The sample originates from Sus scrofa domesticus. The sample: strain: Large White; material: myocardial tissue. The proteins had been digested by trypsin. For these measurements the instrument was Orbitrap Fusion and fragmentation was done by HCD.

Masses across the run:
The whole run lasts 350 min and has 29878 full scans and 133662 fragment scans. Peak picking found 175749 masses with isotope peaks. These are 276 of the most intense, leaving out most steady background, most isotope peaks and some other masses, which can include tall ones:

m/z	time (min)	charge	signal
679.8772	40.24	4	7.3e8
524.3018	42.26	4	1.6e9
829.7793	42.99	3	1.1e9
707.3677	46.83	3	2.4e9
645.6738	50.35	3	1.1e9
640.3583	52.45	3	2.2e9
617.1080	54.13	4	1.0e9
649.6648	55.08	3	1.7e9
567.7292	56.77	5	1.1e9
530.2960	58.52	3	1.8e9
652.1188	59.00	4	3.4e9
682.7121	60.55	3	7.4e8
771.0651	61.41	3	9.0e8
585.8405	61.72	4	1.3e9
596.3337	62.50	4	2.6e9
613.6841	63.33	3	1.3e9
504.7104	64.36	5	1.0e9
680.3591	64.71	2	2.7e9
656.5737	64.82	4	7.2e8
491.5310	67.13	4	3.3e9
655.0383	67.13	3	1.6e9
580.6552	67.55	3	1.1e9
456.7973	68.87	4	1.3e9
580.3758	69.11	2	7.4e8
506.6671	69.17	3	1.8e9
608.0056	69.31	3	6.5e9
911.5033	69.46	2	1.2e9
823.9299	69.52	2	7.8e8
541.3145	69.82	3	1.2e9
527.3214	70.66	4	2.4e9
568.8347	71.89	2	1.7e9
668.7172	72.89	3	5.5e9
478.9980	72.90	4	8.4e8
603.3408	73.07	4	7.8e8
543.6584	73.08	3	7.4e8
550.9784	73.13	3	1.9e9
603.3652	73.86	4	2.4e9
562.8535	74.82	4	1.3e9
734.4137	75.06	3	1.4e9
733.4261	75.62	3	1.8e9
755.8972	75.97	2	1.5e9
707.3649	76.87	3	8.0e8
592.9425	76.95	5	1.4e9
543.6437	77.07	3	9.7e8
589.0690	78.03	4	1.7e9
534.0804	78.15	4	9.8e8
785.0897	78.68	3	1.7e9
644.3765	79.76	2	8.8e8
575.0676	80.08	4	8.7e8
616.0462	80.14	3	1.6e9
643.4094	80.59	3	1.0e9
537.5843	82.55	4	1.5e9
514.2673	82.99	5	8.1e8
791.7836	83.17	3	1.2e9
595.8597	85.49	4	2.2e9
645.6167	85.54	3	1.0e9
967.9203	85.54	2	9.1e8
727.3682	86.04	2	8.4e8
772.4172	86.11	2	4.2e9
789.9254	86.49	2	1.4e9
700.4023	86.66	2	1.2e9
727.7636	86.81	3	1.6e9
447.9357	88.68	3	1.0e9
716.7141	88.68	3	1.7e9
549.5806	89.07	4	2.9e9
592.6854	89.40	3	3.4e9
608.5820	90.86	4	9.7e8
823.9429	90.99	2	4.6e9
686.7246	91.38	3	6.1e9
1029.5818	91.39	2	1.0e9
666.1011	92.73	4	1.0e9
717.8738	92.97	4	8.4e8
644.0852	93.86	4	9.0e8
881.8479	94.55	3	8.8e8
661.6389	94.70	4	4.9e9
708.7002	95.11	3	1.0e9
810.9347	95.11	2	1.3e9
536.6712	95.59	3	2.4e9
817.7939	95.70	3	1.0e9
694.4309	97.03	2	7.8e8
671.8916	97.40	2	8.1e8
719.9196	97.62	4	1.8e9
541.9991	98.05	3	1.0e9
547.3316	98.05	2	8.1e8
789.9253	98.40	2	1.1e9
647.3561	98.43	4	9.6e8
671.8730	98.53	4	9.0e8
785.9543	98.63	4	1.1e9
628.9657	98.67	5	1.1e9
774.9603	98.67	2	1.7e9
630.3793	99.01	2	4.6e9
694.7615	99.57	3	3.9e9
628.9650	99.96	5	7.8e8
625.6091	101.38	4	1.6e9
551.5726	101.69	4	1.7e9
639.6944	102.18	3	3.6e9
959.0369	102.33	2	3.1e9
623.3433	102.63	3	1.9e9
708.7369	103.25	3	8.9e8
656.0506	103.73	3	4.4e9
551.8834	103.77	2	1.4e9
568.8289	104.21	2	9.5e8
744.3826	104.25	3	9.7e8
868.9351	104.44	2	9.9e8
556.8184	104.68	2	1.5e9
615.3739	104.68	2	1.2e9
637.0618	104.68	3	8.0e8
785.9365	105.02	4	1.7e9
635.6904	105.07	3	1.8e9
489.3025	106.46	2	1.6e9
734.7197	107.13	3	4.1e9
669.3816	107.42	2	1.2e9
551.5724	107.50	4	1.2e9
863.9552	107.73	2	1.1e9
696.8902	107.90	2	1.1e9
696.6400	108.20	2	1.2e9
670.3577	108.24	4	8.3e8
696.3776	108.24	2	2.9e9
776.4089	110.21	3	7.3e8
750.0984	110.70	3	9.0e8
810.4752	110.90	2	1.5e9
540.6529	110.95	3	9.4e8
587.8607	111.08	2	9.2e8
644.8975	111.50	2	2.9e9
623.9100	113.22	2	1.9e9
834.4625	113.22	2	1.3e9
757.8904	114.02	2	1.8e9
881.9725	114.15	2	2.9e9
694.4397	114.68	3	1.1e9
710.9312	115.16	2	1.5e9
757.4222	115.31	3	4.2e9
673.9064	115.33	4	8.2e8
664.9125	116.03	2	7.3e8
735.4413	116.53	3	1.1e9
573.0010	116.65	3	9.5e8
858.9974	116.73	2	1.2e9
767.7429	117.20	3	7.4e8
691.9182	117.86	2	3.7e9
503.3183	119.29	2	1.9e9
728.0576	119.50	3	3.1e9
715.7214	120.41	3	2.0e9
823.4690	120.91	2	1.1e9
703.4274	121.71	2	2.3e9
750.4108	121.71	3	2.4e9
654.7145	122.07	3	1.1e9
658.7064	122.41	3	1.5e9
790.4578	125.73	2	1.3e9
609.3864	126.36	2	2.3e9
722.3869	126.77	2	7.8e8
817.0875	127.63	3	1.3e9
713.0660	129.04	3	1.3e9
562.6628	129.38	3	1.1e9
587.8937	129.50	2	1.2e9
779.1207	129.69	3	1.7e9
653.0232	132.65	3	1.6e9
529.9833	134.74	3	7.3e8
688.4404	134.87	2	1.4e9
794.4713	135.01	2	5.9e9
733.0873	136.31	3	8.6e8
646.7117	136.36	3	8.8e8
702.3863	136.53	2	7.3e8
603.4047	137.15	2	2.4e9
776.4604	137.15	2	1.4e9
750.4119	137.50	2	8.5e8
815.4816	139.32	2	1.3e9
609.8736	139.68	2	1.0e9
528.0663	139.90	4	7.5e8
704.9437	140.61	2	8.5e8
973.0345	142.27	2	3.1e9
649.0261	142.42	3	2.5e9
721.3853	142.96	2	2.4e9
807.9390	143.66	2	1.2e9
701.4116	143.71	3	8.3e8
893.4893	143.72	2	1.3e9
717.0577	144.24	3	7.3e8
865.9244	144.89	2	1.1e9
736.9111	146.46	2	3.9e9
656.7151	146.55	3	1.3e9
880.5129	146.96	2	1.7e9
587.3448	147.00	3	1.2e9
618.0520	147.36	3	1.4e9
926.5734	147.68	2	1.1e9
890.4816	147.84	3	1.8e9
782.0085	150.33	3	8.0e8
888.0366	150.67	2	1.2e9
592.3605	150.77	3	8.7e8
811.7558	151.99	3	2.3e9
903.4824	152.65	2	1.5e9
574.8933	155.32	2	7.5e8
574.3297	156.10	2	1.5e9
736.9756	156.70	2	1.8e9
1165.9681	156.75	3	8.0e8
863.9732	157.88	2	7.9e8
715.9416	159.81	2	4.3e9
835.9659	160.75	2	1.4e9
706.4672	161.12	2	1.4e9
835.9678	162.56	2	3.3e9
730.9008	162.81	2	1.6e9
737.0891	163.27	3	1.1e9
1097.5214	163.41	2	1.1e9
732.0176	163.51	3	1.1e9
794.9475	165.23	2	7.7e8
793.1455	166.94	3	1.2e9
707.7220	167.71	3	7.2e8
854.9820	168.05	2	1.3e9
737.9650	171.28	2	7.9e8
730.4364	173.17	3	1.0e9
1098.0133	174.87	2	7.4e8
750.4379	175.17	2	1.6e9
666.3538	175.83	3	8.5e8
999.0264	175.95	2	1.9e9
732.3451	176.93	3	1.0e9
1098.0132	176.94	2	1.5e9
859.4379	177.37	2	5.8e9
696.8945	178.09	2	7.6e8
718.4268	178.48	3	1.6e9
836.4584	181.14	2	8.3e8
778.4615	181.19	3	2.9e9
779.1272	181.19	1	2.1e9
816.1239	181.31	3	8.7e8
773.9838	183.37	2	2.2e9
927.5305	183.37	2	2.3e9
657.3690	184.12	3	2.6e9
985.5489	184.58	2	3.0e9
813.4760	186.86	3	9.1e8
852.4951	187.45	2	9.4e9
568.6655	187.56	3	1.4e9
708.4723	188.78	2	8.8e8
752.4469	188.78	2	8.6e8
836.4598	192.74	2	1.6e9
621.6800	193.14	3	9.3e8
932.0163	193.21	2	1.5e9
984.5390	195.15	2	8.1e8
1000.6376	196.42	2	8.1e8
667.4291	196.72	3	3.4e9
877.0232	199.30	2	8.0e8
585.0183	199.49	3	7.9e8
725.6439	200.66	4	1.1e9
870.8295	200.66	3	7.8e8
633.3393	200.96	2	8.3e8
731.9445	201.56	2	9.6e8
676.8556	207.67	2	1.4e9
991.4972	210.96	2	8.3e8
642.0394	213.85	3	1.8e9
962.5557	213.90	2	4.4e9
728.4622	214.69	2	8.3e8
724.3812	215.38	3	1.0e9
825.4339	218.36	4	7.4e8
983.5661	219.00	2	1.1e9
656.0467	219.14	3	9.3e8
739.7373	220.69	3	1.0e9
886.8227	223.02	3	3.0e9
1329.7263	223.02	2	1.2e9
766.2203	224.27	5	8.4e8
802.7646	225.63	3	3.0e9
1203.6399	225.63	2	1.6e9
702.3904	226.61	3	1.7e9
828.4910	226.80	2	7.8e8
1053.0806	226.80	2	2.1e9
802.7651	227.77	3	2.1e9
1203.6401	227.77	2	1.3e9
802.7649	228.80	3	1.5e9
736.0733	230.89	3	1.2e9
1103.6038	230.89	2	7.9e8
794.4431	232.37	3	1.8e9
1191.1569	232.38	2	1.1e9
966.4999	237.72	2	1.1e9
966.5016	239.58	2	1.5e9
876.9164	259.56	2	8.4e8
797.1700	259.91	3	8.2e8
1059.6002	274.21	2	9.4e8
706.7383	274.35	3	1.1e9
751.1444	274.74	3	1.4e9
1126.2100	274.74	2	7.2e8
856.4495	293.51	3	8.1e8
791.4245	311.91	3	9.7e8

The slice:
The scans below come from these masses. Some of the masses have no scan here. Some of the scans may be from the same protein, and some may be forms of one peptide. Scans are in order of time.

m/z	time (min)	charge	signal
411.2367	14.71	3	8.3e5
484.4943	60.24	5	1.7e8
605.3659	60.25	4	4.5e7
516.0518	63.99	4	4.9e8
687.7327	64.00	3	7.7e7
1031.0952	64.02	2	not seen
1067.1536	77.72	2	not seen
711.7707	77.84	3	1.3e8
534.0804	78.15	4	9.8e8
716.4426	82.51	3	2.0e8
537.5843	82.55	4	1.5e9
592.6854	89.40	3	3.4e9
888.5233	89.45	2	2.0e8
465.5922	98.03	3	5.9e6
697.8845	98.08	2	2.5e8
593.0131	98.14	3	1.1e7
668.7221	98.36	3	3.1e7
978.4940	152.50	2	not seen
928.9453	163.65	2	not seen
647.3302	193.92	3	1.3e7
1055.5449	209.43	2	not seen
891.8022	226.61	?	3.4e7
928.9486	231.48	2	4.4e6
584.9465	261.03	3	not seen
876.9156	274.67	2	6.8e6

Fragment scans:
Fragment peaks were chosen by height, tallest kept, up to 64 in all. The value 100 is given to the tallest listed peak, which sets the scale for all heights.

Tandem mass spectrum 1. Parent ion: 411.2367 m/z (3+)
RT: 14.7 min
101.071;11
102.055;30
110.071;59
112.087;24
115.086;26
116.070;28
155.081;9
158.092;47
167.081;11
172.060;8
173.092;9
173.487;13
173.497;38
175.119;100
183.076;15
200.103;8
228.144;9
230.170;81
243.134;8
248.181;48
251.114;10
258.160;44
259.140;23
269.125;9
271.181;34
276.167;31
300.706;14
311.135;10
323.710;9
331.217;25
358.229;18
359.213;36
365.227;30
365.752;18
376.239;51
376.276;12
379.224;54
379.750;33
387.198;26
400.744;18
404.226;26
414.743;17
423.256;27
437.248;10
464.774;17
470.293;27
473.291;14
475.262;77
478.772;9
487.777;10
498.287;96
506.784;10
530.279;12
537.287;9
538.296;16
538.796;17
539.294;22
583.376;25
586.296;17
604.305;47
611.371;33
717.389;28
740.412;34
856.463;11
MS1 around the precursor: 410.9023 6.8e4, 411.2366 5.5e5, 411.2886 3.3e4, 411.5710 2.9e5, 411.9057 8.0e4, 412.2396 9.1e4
Assignments: y1 at 175.119, y2 at 276.167, y3 at 404.226, y4 at 475.262, y5 at 604.305, y6 at 717.389, y7++ at 437.248, b1 at 359.213, b2++ at 258.160, b4++ at 379.224, b5++ at 414.743, b6++ at 478.772, y1-NH3 at 158.092, y2-NH3 at 259.140, y3-NH3 at 387.198, y5-H2O at 586.296, y7-NH3 at 856.463, b2-NH3 at 498.287, b3-NH3 at 611.371, b4-NH3 at 740.412, a1 at 331.217, int(AQ) at 200.103, int(LE) at 243.134, imm. Q at 101.071, imm. E at 102.055, imm. R-NH3 at 112.087, whole tag at 230.170
Candidate peptides:
1) [+229.1629]-ERLEAQTR (confidence 99%)

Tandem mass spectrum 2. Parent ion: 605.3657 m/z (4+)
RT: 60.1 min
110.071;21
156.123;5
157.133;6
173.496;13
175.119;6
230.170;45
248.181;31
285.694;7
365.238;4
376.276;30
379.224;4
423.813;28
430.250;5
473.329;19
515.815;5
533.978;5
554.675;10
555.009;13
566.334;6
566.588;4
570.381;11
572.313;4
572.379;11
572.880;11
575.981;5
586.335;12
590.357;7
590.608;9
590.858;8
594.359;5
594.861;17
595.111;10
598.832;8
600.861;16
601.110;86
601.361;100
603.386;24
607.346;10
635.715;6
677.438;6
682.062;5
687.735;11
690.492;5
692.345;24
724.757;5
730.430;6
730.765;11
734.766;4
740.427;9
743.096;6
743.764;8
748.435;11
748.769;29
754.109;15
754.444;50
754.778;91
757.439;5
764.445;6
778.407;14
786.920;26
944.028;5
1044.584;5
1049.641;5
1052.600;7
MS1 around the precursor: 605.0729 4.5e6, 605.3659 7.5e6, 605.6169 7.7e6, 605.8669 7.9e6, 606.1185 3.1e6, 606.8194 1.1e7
Assignments: y1 at 376.276, y3++ at 423.813, y6++ at 603.386, y10+++ at 554.675, y13++++ at 515.815, b4 at 757.439, b4++ at 379.224, b8++ at 607.346, b11++ at 786.920, b8-NH3++ at 598.832, b11-NH3++ at 778.407, precursor-H2O++++ at 600.861, precursor-NH3++++ at 601.110, whole tag at 230.170, y10+++ M+1 at 555.009, precursor-NH3++++ M+1 at 601.361
Candidate peptides:
1) [+229.1629]-ERLEAQTRPFDLK[+229.1629]K[+229.1629] (confidence 90%)

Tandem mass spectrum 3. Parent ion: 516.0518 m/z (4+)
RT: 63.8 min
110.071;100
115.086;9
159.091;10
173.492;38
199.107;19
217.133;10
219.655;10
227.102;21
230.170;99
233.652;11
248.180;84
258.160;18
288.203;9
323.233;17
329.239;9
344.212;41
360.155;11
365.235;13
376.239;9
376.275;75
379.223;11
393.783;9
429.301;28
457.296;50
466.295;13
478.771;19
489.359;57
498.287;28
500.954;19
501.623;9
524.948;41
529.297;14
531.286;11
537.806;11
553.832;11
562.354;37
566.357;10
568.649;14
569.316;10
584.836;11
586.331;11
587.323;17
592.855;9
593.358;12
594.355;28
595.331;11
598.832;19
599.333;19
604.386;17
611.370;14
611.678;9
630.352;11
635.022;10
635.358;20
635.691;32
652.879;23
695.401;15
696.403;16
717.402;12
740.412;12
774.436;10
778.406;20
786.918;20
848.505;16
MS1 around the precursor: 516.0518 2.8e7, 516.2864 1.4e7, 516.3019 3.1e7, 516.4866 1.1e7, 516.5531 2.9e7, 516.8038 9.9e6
Against scan 2, this peptide measures about 357.26 Da lighter. The peaks in common include that scan's b4++, b11++ and y1.
Assignments: y1 at 376.275, y2 at 489.359, y3 at 604.386, y5 at 848.505, y9++ at 652.879, y10++ at 717.402, b2++ at 258.160, b4++ at 379.223, b6++ at 478.771, b7++ at 529.297, b11++ at 786.918, b11+++ at 524.948, b2-NH3 at 498.287, b3-NH3 at 611.370, b4-NH3 at 740.412, b8-NH3++ at 598.832, b11-NH3++ at 778.406, int(PFD) at 360.155, whole tag at 230.170, b8-NH3++ M+1 at 599.333
Candidate peptides:
1) [+229.1629]-ERLEAQTRPFDLK[+229.1629] (confidence 99%)

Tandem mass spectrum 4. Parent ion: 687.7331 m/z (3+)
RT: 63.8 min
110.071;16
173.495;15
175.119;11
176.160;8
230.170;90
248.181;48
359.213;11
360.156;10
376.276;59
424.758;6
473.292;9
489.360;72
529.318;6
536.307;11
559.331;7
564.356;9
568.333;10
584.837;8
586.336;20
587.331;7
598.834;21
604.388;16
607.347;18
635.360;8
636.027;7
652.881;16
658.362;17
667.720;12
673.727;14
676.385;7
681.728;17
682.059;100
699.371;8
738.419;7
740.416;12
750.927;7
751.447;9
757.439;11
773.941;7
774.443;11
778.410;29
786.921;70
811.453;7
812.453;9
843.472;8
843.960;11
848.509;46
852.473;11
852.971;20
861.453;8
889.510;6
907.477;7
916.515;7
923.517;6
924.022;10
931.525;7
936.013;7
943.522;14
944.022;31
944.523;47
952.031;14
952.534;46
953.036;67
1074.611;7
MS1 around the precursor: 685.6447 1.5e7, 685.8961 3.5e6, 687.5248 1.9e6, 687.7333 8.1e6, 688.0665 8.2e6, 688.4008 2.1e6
The same neutral mass as scan 3, at another charge and at about the same time. Recurring here: scan 3's b11++, y1, y2, y3, y5 and y9++.
Assignments: y1 at 376.276, y2 at 489.360, y3 at 604.388, y5 at 848.509, y5++ at 424.758, y9++ at 652.881, y11++ at 773.941, y12+++ at 568.333, b1 at 359.213, b4 at 757.439, b8++ at 607.347, b11++ at 786.921, b4-NH3 at 740.416, b5-NH3 at 811.453, b8-NH3++ at 598.834, b11-NH3++ at 778.410, precursor-H2O+++ at 681.728, precursor-NH3+++ at 682.059, int(PFD) at 360.156, whole tag at 230.170, y11++ M+1 at 774.443
Candidate peptides:
1) [+229.1629]-ERLEAQTRPFDLK[+229.1629] (confidence 99%)

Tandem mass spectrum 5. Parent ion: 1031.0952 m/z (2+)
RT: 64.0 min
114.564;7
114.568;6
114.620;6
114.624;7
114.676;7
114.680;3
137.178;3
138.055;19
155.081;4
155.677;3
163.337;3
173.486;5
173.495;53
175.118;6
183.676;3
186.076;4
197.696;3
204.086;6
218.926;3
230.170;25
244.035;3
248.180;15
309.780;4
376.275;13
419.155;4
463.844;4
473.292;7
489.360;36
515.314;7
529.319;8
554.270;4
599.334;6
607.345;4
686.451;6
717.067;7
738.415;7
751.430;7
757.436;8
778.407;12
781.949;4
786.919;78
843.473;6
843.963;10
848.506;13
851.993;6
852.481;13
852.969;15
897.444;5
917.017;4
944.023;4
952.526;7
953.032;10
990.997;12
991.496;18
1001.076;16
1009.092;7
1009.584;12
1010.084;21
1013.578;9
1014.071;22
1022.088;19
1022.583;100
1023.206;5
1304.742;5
Same neutral mass as scan 4, at another charge and at about the same time. The peaks in common include that scan's b4, b8++, b11++, y1, y2 and y5.
Assignments: y1 at 376.275, y2 at 489.360, y5 at 848.506, y9 at 1304.742, y12++ at 851.993, b2 at 515.314, b4 at 757.436, b8++ at 607.345, b11++ at 786.919, b11-NH3++ at 778.407, precursor-H2O++ at 1022.088, precursor-NH3++ at 1022.583, whole tag at 230.170
Candidate peptides:
1) [+229.1629]-ERLEAQTRPFDLK[+229.1629] (confidence 98%)

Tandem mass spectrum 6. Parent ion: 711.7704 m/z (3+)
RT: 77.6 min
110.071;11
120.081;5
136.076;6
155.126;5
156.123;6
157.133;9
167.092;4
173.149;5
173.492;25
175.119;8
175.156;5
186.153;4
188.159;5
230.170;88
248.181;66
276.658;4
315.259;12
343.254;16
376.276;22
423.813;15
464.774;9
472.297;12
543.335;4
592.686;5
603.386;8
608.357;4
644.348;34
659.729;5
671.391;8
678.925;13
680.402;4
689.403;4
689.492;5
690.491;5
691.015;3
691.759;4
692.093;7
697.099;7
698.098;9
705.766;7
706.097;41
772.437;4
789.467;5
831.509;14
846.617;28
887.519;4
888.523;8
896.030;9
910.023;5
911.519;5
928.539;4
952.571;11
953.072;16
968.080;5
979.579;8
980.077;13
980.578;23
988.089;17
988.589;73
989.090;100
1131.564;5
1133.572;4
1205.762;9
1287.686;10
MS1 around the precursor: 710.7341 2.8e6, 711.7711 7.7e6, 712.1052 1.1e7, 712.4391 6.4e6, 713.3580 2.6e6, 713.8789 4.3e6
Relative to scan 2, the neutral mass is about 285.14 Da lighter. The peaks in common include that scan's y1, y3++ and y6++. Shifted by that mass, divided by the ion's charge: scan 2's b4 to 472.297 (b2 here), b8++ to 464.774 (b6++ here), b11++ to 644.348 (b9++ here).
Assignments: y1 at 376.276, y3 at 846.617, y3++ at 423.813, y6 at 1205.762, y6++ at 603.386, y10++ at 831.509, y11++ at 896.030, b1 at 343.254, b2 at 472.297, b3 at 543.335, b4 at 671.391, b5 at 772.437, b6 at 928.539, b6++ at 464.774, b9 at 1287.686, b9++ at 644.348, y11-NH3++ at 887.519, b6-NH3 at 911.519, a1 at 315.259, precursor-H2O+++ at 705.766, precursor-NH3+++ at 706.097, imm. F at 120.081, whole tag at 230.170
Candidate peptides:
1) [+229.1629]-LEAQTRPFDLK[+229.1629]K[+229.1629] (confidence 99%)

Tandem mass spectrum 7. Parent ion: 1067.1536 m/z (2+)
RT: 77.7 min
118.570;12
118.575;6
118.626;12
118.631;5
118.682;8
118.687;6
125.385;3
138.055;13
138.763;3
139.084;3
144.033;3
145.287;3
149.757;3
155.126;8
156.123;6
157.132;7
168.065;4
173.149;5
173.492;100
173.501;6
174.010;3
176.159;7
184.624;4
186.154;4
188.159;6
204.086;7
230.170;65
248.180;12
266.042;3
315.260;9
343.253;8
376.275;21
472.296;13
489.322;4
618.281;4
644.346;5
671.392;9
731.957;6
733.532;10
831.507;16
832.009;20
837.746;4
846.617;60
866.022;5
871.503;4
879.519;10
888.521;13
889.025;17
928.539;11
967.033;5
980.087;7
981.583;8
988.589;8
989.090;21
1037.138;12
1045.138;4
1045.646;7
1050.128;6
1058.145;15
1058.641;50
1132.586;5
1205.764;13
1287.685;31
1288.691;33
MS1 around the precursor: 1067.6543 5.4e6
The same neutral mass as scan 6, in a different charge state and at about the same time. The peaks in common include that scan's b4, b6, b9, b9++, y1, y3, y6 and y10++.
Assignments: y1 at 376.275, y2 at 733.532, y3 at 846.617, y6 at 1205.764, y8++ at 731.957, y10++ at 831.507, b1 at 343.253, b2 at 472.296, b4 at 671.392, b6 at 928.539, b9 at 1287.685, b9++ at 644.346, b11++ at 879.519, a1 at 315.260, precursor-H2O++ at 1058.145, precursor-NH3++ at 1058.641, whole tag at 230.170, y10++ M+1 at 832.009, b9 M+1 at 1288.691
Candidate peptides:
1) [+229.1629]-LEAQTRPFDLK[+229.1629]K[+229.1629] (confidence 99%)

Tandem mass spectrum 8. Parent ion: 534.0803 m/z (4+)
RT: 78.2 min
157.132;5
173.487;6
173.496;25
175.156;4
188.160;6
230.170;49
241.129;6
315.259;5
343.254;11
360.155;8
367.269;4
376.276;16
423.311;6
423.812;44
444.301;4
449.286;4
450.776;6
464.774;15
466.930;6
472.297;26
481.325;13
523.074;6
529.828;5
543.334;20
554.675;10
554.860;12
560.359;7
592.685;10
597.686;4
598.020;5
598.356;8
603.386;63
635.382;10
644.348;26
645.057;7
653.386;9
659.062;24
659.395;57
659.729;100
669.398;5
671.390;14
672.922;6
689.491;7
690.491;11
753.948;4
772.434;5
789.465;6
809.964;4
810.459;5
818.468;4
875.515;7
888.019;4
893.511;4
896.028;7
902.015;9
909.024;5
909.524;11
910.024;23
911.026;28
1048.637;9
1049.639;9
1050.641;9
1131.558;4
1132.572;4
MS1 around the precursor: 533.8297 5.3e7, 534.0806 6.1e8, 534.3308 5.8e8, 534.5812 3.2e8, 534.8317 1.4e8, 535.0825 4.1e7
Same neutral mass as scan 7, at another charge and at about the same time. The peaks in common include that scan's b1, b2, b4, b9++ and y1.
Assignments: y1 at 376.276, y2++ at 367.269, y3++ at 423.812, y4++ at 481.325, y5++ at 554.860, y6++ at 603.386, y10+++ at 554.675, y11++ at 896.028, y11+++ at 597.686, b1 at 343.254, b2 at 472.297, b3 at 543.334, b4 at 671.390, b5 at 772.434, b6++ at 464.774, b9++ at 644.348, y7-NH3++ at 672.922, b4-H2O at 653.386, a1 at 315.259, a2 at 444.301, precursor-NH3++++ at 529.828, int(PFD) at 360.155, whole tag at 230.170, y11+++ M+1 at 598.020, y11+++ M+2 at 598.356
Candidate peptides:
1) [+229.1629]-LEAQTRPFDLK[+229.1629]K[+229.1629] (confidence 99%)

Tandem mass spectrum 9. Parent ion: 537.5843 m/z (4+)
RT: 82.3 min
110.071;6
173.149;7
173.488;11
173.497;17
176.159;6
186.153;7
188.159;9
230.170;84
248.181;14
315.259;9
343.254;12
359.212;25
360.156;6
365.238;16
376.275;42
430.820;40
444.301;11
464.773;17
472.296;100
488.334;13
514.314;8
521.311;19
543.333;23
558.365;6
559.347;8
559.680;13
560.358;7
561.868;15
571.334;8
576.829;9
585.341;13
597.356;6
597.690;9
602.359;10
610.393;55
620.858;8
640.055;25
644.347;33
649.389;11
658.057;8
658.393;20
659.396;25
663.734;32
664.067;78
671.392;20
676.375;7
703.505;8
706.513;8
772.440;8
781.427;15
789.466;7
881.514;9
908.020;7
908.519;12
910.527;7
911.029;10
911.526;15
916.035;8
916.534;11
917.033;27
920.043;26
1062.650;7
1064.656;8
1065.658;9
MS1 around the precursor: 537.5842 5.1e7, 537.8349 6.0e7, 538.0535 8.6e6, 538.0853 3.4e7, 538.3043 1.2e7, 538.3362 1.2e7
Assignments: no ion series assigned
Candidate peptides: unassigned

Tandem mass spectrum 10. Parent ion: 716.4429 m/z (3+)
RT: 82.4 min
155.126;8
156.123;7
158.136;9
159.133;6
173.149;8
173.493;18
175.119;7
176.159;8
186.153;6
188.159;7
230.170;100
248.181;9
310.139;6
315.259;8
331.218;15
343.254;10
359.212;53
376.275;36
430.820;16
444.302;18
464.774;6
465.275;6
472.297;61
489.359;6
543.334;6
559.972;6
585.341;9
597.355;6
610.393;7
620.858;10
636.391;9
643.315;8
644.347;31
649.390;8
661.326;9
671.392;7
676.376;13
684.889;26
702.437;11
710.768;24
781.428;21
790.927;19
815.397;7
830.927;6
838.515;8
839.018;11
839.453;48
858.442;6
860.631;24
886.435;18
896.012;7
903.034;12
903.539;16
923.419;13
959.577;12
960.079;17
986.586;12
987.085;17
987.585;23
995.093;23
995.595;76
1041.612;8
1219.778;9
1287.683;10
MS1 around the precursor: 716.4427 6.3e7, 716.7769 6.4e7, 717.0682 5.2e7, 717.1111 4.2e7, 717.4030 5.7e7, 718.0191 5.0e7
Assignments: no ion series assigned
Candidate peptides: no peptide assigned

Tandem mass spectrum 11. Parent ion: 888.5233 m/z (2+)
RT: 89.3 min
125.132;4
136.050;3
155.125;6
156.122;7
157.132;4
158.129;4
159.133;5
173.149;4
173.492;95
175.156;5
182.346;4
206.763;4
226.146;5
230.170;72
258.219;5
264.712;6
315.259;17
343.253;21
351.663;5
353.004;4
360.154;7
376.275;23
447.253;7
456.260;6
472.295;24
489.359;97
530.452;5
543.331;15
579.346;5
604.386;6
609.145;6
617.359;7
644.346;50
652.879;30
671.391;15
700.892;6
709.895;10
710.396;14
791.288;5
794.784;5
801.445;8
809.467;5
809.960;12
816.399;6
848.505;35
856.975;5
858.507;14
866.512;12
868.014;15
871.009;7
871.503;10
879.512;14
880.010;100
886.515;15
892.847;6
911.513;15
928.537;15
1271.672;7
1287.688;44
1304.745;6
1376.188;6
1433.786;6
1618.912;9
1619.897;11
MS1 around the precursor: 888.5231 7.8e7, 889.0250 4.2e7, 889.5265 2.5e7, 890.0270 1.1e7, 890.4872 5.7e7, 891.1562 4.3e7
Relative to scan 5, this peptide measures about 285.14 Da lighter. The peaks in common include scan 5's y1, y2, y5 and y9. Shifted by that mass, divided by the ion's charge: that scan's b4 to 472.295 (b2 here), b11++ to 644.346 (b9++ here).
Assignments: y1 at 376.275, y2 at 489.359, y3 at 604.386, y5 at 848.505, y8++ at 617.359, y9 at 1304.745, y9++ at 652.879, y10 at 1433.786, b1 at 343.253, b2 at 472.295, b3 at 543.331, b4 at 671.391, b6 at 928.537, b9 at 1287.688, b9++ at 644.346, b10++ at 700.892, b6-NH3 at 911.513, b6-NH3++ at 456.260, a1 at 315.259, precursor-H2O++ at 879.512, precursor-NH3++ at 880.010, int(PFD) at 360.154, whole tag at 230.170
Candidate peptides:
1) [+229.1629]-LEAQTRPFDLK[+229.1629] (confidence 99%)

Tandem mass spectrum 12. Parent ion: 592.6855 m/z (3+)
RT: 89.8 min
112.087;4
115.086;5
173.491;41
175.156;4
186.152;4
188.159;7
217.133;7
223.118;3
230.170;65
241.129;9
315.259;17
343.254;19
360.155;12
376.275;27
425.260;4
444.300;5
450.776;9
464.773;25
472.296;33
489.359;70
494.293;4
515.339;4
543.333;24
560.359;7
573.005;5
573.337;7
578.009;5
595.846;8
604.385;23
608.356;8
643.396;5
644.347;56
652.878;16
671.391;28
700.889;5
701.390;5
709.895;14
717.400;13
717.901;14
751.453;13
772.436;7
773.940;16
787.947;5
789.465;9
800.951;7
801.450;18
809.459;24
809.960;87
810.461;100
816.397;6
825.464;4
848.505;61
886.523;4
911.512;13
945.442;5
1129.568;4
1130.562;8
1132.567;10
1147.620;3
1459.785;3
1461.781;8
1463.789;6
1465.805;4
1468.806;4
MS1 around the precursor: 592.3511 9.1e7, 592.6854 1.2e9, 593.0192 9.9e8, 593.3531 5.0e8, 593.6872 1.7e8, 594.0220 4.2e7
The same neutral mass as scan 11, at another charge. Shared peaks include scan 11's b4, b9++, b10++, y1, y2, y3, y5 and y9++.
Assignments: y1 at 376.275, y2 at 489.359, y3 at 604.385, y4 at 751.453, y5 at 848.505, y9++ at 652.878, y10++ at 717.400, b1 at 343.254, b2 at 472.296, b3 at 543.333, b4 at 671.391, b5 at 772.436, b6++ at 464.773, b9++ at 644.347, b10++ at 700.889, y6-NH3++ at 494.293, y8-H2O++ at 608.356, b6-NH3 at 911.512, a1 at 315.259, a2 at 444.300, a3 at 515.339, a4 at 643.396, int(PFD) at 360.155, imm. R-NH3 at 112.087, whole tag at 230.170, b10++ M+1 at 701.390, y10++ M+1 at 717.901
Candidate peptides:
1) [+229.1629]-LEAQTRPFDLK[+229.1629] (confidence 99%)

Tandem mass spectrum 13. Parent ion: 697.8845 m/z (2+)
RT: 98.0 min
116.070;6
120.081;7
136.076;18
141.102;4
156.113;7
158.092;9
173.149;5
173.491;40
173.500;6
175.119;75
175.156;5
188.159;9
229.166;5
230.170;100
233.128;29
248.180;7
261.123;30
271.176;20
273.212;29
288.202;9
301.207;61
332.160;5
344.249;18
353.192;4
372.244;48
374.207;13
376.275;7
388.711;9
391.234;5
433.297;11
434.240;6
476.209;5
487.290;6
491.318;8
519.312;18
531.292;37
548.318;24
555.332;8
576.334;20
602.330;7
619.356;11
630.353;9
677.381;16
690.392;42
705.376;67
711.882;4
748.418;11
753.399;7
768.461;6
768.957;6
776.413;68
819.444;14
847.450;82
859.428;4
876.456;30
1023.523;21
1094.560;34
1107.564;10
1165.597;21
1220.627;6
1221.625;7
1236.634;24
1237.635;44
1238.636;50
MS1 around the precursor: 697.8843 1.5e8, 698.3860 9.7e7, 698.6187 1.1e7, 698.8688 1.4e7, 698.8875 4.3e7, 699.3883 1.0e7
Assignments: y1 at 175.119, y2 at 288.202, y4 at 548.318, y5 at 619.356, y6 at 690.392, y8 at 876.456, y9 at 1023.523, y10 at 1094.560, b1 at 301.207, b2 at 372.244, b3 at 519.312, b4 at 576.334, b5 at 705.376, b6 at 776.413, b7 at 847.450, b9 at 1107.564, y1-NH3 at 158.092, y2-NH3 at 271.176, y3-NH3 at 434.240, y4-NH3 at 531.292, y5-NH3 at 602.330, y8-NH3 at 859.428, a1 at 273.212, a2 at 344.249, a3 at 491.318, a5 at 677.381, a6 at 748.418, int(PY-CO) at 233.128, int(PY) at 261.123, int(APY) at 332.160, int(PYL) at 374.207, imm. F at 120.081, imm. Y at 136.076, whole tag at 230.170
Candidate peptides:
1) [+229.1629]-AAFGEAAPYLR (confidence 99%)

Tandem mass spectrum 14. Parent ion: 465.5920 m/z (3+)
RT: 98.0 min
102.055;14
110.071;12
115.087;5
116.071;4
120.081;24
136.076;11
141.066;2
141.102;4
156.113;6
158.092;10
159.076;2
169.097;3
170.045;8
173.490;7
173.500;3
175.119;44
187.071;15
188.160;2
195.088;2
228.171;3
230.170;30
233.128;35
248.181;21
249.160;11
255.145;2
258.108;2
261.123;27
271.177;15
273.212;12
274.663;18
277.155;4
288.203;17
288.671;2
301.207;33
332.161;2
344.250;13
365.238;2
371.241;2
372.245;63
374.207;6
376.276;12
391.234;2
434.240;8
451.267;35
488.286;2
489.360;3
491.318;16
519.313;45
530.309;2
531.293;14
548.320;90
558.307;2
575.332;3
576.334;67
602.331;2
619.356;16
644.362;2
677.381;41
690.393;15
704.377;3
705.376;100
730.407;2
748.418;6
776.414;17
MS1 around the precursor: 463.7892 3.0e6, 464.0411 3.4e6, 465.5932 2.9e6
Same neutral mass as scan 13, at another charge and at about the same time. The peaks in common include scan 13's b4, b5, b6, y1, y2, y4, y5 and y6.
Assignments: y1 at 175.119, y2 at 288.203, y3 at 451.267, y4 at 548.320, y4++ at 274.663, y5 at 619.356, y6 at 690.393, b1 at 301.207, b2 at 372.245, b3 at 519.313, b4 at 576.334, b5 at 705.376, b6 at 776.414, y1-NH3 at 158.092, y2-NH3 at 271.177, y3-NH3 at 434.240, y4-H2O at 530.309, y4-NH3 at 531.293, y5-NH3 at 602.331, a1 at 273.212, a2 at 344.250, a3 at 491.318, a5 at 677.381, a6 at 748.418, int(AP-CO) at 141.102, int(GE-CO) at 159.076, int(AP) at 169.097, int(GE) at 187.071, int(PY-CO) at 233.128, int(YL-CO) at 249.160, int(GEA) at 258.108, int(PY) at 261.123, int(YL) at 277.155, int(APY) at 332.161, int(PYL) at 374.207, imm. E at 102.055, imm. F at 120.081, imm. Y at 136.076, whole tag at 230.170
Candidate peptides:
1) [+229.1629]-AAFGEAAPYLR (confidence 99%)

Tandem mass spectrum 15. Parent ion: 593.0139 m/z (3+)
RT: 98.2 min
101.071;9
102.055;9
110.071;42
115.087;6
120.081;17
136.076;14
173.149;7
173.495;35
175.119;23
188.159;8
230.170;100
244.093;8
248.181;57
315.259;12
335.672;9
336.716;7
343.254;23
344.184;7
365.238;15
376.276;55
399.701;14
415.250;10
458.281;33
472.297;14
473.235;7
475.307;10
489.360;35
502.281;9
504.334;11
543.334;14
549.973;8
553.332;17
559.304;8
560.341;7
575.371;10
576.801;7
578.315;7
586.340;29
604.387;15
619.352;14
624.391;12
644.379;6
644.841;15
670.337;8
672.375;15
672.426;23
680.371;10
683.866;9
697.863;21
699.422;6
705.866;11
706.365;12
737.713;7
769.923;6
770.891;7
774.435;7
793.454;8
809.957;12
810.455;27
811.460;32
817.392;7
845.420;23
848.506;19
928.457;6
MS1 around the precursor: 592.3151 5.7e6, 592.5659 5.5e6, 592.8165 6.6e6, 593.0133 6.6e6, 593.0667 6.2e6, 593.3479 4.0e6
Relative to scan 12, this peptide measures about 0.99 Da heavier. The peaks in common include scan 12's b1, b2, b3, y1, y2, y3 and y5. Shifted by that mass, divided by the ion's charge: scan 12's b4 to 672.375, b9++ to 644.841.
Assignments: y1 at 376.276, y2 at 489.360, y3 at 604.387, y5 at 848.506, y7++ at 553.332, b1 at 343.254, b2 at 472.297, b3 at 543.334, b4 at 672.375, b9++ at 644.841, a1 at 315.259, a4 at 644.379, imm. E at 102.055, imm. F at 120.081, whole tag at 230.170
Candidate peptides:
1) [+229.1629]-LEAQ[+0.9840]TRPFDLK[+229.1629] (confidence 99%)

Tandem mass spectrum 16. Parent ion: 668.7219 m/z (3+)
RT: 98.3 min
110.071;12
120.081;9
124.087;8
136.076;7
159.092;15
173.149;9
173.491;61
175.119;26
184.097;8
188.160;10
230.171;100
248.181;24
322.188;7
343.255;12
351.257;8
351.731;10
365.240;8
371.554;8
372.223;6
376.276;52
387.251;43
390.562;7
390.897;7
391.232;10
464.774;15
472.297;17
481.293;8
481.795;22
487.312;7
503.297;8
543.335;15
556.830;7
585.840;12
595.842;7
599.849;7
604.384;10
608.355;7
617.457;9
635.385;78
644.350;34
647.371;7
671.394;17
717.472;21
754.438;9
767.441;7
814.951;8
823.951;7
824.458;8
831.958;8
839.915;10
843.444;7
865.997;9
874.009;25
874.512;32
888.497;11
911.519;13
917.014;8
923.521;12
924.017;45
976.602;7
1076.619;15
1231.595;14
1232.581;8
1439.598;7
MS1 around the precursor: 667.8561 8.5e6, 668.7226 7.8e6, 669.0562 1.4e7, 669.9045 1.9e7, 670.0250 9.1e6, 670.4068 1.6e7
Relative to scan 6, the neutral mass is about 129.15 Da lighter. Recurring here: that scan's b1, b2, b3, b4, b6++, b9++ and y1. Moved by the same mass: scan 6's y3 to 717.472, y6 to 1076.619.
Assignments: y1 at 376.276, y2 at 604.384, y3 at 717.472, y6 at 1076.619, b1 at 343.255, b2 at 472.297, b3 at 543.335, b4 at 671.394, b6++ at 464.774, b9++ at 644.350, b11++ at 814.951, y7-NH3++ at 608.355, b6-NH3 at 911.519, imm. F at 120.081, whole tag at 230.171
Candidate peptides:
1) [+229.1629]-LEAQTRPFDLK[+100.0160]K[+229.1629] (confidence 90%)

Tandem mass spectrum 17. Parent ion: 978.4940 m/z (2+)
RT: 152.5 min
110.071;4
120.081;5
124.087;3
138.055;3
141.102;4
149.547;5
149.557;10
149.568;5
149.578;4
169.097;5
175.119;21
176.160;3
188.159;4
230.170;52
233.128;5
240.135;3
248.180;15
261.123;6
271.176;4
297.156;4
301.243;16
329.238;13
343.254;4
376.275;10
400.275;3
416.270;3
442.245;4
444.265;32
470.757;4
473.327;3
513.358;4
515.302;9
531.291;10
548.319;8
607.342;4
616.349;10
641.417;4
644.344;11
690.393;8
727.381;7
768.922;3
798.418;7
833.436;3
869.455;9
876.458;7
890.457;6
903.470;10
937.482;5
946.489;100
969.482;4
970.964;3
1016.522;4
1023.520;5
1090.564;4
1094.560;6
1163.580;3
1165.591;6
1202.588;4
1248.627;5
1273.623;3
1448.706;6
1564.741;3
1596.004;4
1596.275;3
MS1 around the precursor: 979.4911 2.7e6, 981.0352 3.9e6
Relative to scan 13, this peptide measures about 561.22 Da heavier. Shared peaks include scan 13's y1, y4, y6, y8, y9 and y10.
Assignments: y1 at 175.119, y4 at 548.319, y6 at 690.393, y8 at 876.458, y9 at 1023.520, y10 at 1094.560, y11 at 1165.591, b1 at 329.238, b2 at 444.265, b3 at 515.302, b4 at 644.344, y2-NH3 at 271.176, y4-NH3 at 531.291, y14-CH4SO at 1448.706, b5-CH4SO at 727.381, b6-CH4SO at 798.418, b7-CH4SO at 869.455, b8-CH4SO at 1016.522, b10-CH4SO at 1202.588, b11-CH4SO at 1273.623, a1 at 301.243, a2 at 416.270, a4 at 616.349, precursor-CH4SO++ at 946.489, precursor-H2O++ at 969.482, int(AAP) at 240.135, imm. F at 120.081, whole tag at 230.170
Candidate peptides:
1) [+229.1629]-VDAEM[+15.9949]AAFGEAAPYLR (confidence 99%)

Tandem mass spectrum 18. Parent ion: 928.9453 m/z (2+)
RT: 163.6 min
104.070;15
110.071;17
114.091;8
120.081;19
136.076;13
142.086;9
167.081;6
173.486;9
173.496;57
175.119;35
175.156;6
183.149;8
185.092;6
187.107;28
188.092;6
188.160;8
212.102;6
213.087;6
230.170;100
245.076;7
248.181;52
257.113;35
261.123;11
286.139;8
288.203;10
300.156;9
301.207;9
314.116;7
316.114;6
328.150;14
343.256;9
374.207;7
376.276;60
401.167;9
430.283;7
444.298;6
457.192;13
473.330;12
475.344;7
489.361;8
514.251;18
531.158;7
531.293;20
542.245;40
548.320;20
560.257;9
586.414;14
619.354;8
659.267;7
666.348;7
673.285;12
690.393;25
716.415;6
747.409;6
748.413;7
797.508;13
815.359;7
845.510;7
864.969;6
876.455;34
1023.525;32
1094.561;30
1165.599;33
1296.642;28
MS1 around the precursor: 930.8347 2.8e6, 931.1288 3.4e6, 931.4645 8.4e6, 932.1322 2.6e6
Compared with scan 17, the neutral mass is about 99.10 Da lighter. Recurring here: scan 17's y1, y4, y6, y8, y9, y10 and y11.
Assignments: y1 at 175.119, y2 at 288.203, y4 at 548.320, y5 at 619.354, y6 at 690.393, y8 at 876.455, y9 at 1023.525, y10 at 1094.561, y11 at 1165.599, y4-NH3 at 531.293, int(PYL) at 374.207, imm. F at 120.081, imm. Y at 136.076, whole tag at 230.170
Candidate peptides:
1) [+229.1629]-DAEM[+15.9949]AAFGEAAPYLR (confidence 90%)

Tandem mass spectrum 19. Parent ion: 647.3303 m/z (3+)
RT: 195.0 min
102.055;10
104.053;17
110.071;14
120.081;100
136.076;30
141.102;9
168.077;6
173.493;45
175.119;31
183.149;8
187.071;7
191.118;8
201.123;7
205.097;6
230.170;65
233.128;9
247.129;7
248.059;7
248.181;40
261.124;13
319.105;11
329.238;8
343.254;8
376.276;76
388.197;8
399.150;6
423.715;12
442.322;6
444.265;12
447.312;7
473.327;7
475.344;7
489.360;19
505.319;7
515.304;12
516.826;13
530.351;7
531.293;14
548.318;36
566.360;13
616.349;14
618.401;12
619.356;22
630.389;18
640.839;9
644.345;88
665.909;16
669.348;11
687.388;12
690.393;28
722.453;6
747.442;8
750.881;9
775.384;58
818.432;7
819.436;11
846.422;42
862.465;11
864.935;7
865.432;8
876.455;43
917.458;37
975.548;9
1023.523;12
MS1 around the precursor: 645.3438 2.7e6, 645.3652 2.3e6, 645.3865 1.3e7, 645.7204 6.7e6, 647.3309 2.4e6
Against scan 17, the neutral mass is about 16.00 Da lighter. The peaks in common include scan 17's b2, b3, b4, y1, y4, y6, y8 and y9.
Assignments: y1 at 175.119, y4 at 548.318, y5 at 619.356, y6 at 690.393, y7 at 819.436, y8 at 876.455, y9 at 1023.523, b1 at 329.238, b2 at 444.265, b3 at 515.304, b4 at 644.345, b5 at 775.384, b6 at 846.422, b7 at 917.458, y4-NH3 at 531.293, a4 at 616.349, a6 at 818.432, int(DA) at 187.071, int(FG) at 205.097, int(PY-CO) at 233.128, int(PY) at 261.124, imm. E at 102.055, imm. M at 104.053, imm. F at 120.081, imm. Y at 136.076, whole tag at 230.170
Candidate peptides:
1) [+229.1629]-VDAEMAAFGEAAPYLR (confidence 99%)

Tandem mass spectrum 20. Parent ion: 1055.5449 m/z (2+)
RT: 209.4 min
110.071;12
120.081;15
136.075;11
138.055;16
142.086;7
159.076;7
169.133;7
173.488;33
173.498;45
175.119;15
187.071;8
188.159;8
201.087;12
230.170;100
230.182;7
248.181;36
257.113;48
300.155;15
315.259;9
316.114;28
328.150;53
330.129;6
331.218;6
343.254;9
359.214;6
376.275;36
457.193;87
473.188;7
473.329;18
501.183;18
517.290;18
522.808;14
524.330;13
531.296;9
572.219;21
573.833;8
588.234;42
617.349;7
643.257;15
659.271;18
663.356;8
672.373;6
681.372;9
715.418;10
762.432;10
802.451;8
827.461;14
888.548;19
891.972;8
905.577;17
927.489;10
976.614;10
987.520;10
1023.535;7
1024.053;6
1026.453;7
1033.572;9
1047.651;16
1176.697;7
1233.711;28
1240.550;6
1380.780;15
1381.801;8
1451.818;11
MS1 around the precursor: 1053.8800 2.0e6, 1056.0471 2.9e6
Assignments: y1 at 376.275, y5 at 905.577, y6 at 976.614, y7 at 1047.651, y8 at 1176.697, y9 at 1233.711, y10 at 1380.780, y11 at 1451.818, y14++ at 891.972, y15++ at 927.489, b1 at 142.086, b2 at 257.113, b3 at 328.150, b4 at 457.193, b5 at 588.234, b6 at 659.271, y5-NH3 at 888.548, a3 at 300.155, int(DA-CO) at 159.076, int(DA) at 187.071, int(AE) at 201.087, int(DAE) at 316.114, imm. F at 120.081, imm. Y at 136.075, whole tag at 230.170
Candidate peptides:
1) [+42.0106]-VDAEMAAFGEAAPYLRK[+229.1629] (confidence 99%)

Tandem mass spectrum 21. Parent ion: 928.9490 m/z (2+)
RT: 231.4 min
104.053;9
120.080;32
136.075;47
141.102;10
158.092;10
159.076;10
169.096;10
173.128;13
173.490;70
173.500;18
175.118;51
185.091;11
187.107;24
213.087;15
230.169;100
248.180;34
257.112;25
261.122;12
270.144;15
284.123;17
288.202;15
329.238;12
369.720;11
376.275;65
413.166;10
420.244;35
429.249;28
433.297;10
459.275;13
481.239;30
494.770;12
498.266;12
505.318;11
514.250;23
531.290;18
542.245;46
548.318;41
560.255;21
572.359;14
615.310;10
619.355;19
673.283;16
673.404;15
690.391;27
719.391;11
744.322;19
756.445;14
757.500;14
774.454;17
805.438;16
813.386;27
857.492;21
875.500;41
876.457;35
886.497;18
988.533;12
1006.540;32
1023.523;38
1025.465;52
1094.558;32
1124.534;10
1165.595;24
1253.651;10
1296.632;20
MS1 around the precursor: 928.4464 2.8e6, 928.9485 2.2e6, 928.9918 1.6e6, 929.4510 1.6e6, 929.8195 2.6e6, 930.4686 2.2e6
Same precursor as scan 18, but 68 min later. Recurring here: scan 18's y2, y4, y5, y6, y8, y9, y10 and y11.
Assignments: y1 at 175.118, y2 at 288.202, y4 at 548.318, y5 at 619.355, y6 at 690.391, y8 at 876.457, y9 at 1023.523, y10 at 1094.558, y11 at 1165.595, y1-NH3 at 158.092, y4-NH3 at 531.290, imm. M at 104.053, imm. F at 120.080, imm. Y at 136.075, whole tag at 230.169
Candidate peptides:
1) [+229.1629]-DAEM[+15.9949]AAFGEAAPYLR (confidence 90%)

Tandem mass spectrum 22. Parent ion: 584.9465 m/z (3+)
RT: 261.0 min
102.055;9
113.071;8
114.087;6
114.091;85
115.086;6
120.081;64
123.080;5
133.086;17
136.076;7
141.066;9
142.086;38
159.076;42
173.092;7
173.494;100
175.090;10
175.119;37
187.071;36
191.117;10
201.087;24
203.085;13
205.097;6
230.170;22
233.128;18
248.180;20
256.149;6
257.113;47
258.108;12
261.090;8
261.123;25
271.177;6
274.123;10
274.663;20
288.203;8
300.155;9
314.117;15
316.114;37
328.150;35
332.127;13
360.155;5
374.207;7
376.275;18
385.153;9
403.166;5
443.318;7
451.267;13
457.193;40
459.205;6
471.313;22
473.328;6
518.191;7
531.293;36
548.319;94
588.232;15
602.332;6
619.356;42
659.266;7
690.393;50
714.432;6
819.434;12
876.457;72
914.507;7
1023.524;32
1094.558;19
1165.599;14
Compared with scan 19, this peptide measures about 187.15 Da lighter. The peaks in common include that scan's y1, y4, y5, y6, y7, y8 and y9. Moved by the same mass: that scan's b1 to 142.086, b2 to 257.113, b3 to 328.150, b4 to 457.193, b5 to 588.232.
Assignments: y1 at 175.119, y2 at 288.203, y3 at 451.267, y4 at 548.319, y4++ at 274.663, y5 at 619.356, y6 at 690.393, y7 at 819.434, y8 at 876.457, y9 at 1023.524, y10 at 1094.558, y11 at 1165.599, b1 at 142.086, b2 at 257.113, b3 at 328.150, b4 at 457.193, b5 at 588.232, b6 at 659.266, y2-NH3 at 271.177, y4-NH3 at 531.293, y5-NH3 at 602.332, a1 at 114.091, a3 at 300.155, int(DA-CO) at 159.076, int(AE-CO) at 173.092, int(MA-CO) at 175.090, int(DA) at 187.071, int(AE) at 201.087, int(MA) at 203.085, int(FG) at 205.097, int(PY-CO) at 233.128, int(GEA) at 258.108, int(EM) at 261.090, int(PY) at 261.123, int(MAA) at 274.123, int(AEM-H2O) at 314.117, int(DAE) at 316.114, int(AEM) at 332.127, int(PYL) at 374.207, int(AEMA) at 403.166, imm. E at 102.055, imm. F at 120.081, imm. Y at 136.076
Candidate peptides:
1) [+42.0106]-VDAEMAAFGEAAPYLR (confidence 99%)

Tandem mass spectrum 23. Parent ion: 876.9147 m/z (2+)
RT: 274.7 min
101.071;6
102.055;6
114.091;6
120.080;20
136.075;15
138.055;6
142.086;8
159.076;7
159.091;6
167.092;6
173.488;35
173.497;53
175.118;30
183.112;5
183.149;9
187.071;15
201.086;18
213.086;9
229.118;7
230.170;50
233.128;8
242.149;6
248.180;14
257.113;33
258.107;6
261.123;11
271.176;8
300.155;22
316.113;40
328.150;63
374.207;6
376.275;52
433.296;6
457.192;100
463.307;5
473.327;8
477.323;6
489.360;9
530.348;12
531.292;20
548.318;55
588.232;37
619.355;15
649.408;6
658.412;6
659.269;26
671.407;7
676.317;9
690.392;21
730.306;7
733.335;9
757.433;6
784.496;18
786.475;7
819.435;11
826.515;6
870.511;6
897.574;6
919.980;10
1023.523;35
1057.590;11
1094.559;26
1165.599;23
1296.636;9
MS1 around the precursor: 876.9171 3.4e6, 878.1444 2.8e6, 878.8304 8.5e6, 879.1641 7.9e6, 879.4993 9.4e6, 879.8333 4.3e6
Same neutral mass as scan 22, in a different charge state, but 14 min later. Shared peaks include that scan's y1, y4, y5, y6, y7, y9, y10 and y11.
Assignments: y1 at 175.118, y4 at 548.318, y5 at 619.355, y6 at 690.392, y7 at 819.435, y9 at 1023.523, y10 at 1094.559, y11 at 1165.599, y12 at 1296.636, b1 at 142.086, b2 at 257.113, b3 at 328.150, b4 at 457.192, b5 at 588.232, b6 at 659.269, b7 at 730.306, y2-NH3 at 271.176, y4-NH3 at 531.292, a1 at 114.091, a2 at 229.118, a3 at 300.155, int(DA-CO) at 159.076, int(DA) at 187.071, int(AE) at 201.086, int(PY-CO) at 233.128, int(GEA) at 258.107, int(PY) at 261.123, int(DAE) at 316.113, int(PYL) at 374.207, imm. E at 102.055, imm. F at 120.080, imm. Y at 136.075
Candidate peptides:
1) [+42.0106]-VDAEMAAFGEAAPYLR (confidence 99%)

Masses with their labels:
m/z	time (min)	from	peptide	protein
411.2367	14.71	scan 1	[+229.1629]-ERLEAQTR	MYH7
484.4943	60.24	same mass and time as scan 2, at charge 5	[+229.1629]-ERLEAQTRPFDLK[+229.1629]K[+229.1629]	MYH7
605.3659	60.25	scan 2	[+229.1629]-ERLEAQTRPFDLK[+229.1629]K[+229.1629]	MYH7
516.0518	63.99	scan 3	[+229.1629]-ERLEAQTRPFDLK[+229.1629]	MYH7
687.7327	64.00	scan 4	[+229.1629]-ERLEAQTRPFDLK[+229.1629]	MYH7
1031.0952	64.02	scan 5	[+229.1629]-ERLEAQTRPFDLK[+229.1629]	MYH7
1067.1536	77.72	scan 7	[+229.1629]-LEAQTRPFDLK[+229.1629]K[+229.1629]	MYH7
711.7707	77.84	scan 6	[+229.1629]-LEAQTRPFDLK[+229.1629]K[+229.1629]	MYH7
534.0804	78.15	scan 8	[+229.1629]-LEAQTRPFDLK[+229.1629]K[+229.1629]	MYH7
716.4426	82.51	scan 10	unassigned	-
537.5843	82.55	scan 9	unassigned	-
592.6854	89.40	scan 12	[+229.1629]-LEAQTRPFDLK[+229.1629]	MYH7
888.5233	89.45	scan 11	[+229.1629]-LEAQTRPFDLK[+229.1629]	MYH7
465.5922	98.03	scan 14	[+229.1629]-AAFGEAAPYLR	MYH7
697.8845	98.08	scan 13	[+229.1629]-AAFGEAAPYLR	MYH7
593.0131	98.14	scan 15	[+229.1629]-LEAQ[+0.9840]TRPFDLK[+229.1629]	MYH7
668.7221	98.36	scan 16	[+229.1629]-LEAQTRPFDLK[+100.0160]K[+229.1629]	MYH7
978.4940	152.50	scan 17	[+229.1629]-VDAEM[+15.9949]AAFGEAAPYLR	MYH7
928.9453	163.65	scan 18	[+229.1629]-DAEM[+15.9949]AAFGEAAPYLR	MYH7
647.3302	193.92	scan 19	[+229.1629]-VDAEMAAFGEAAPYLR	MYH7
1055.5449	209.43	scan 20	[+42.0106]-VDAEMAAFGEAAPYLRK[+229.1629]	MYH7
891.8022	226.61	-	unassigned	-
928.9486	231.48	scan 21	[+229.1629]-DAEM[+15.9949]AAFGEAAPYLR	MYH7
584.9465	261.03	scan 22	[+42.0106]-VDAEMAAFGEAAPYLR	MYH7
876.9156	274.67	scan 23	[+42.0106]-VDAEMAAFGEAAPYLR	MYH7

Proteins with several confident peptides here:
- Scans 1, 2, 3, 4, 5, 6, 7, 8, 11, 12, 13, 14, 15, 16, 17, 18, 19, 20, 21, 22 and 23: 9 peptides of Myosin-7 (MYH7, P79293). These scans cover residues 2-18 and 22-35 of its 1935 residues.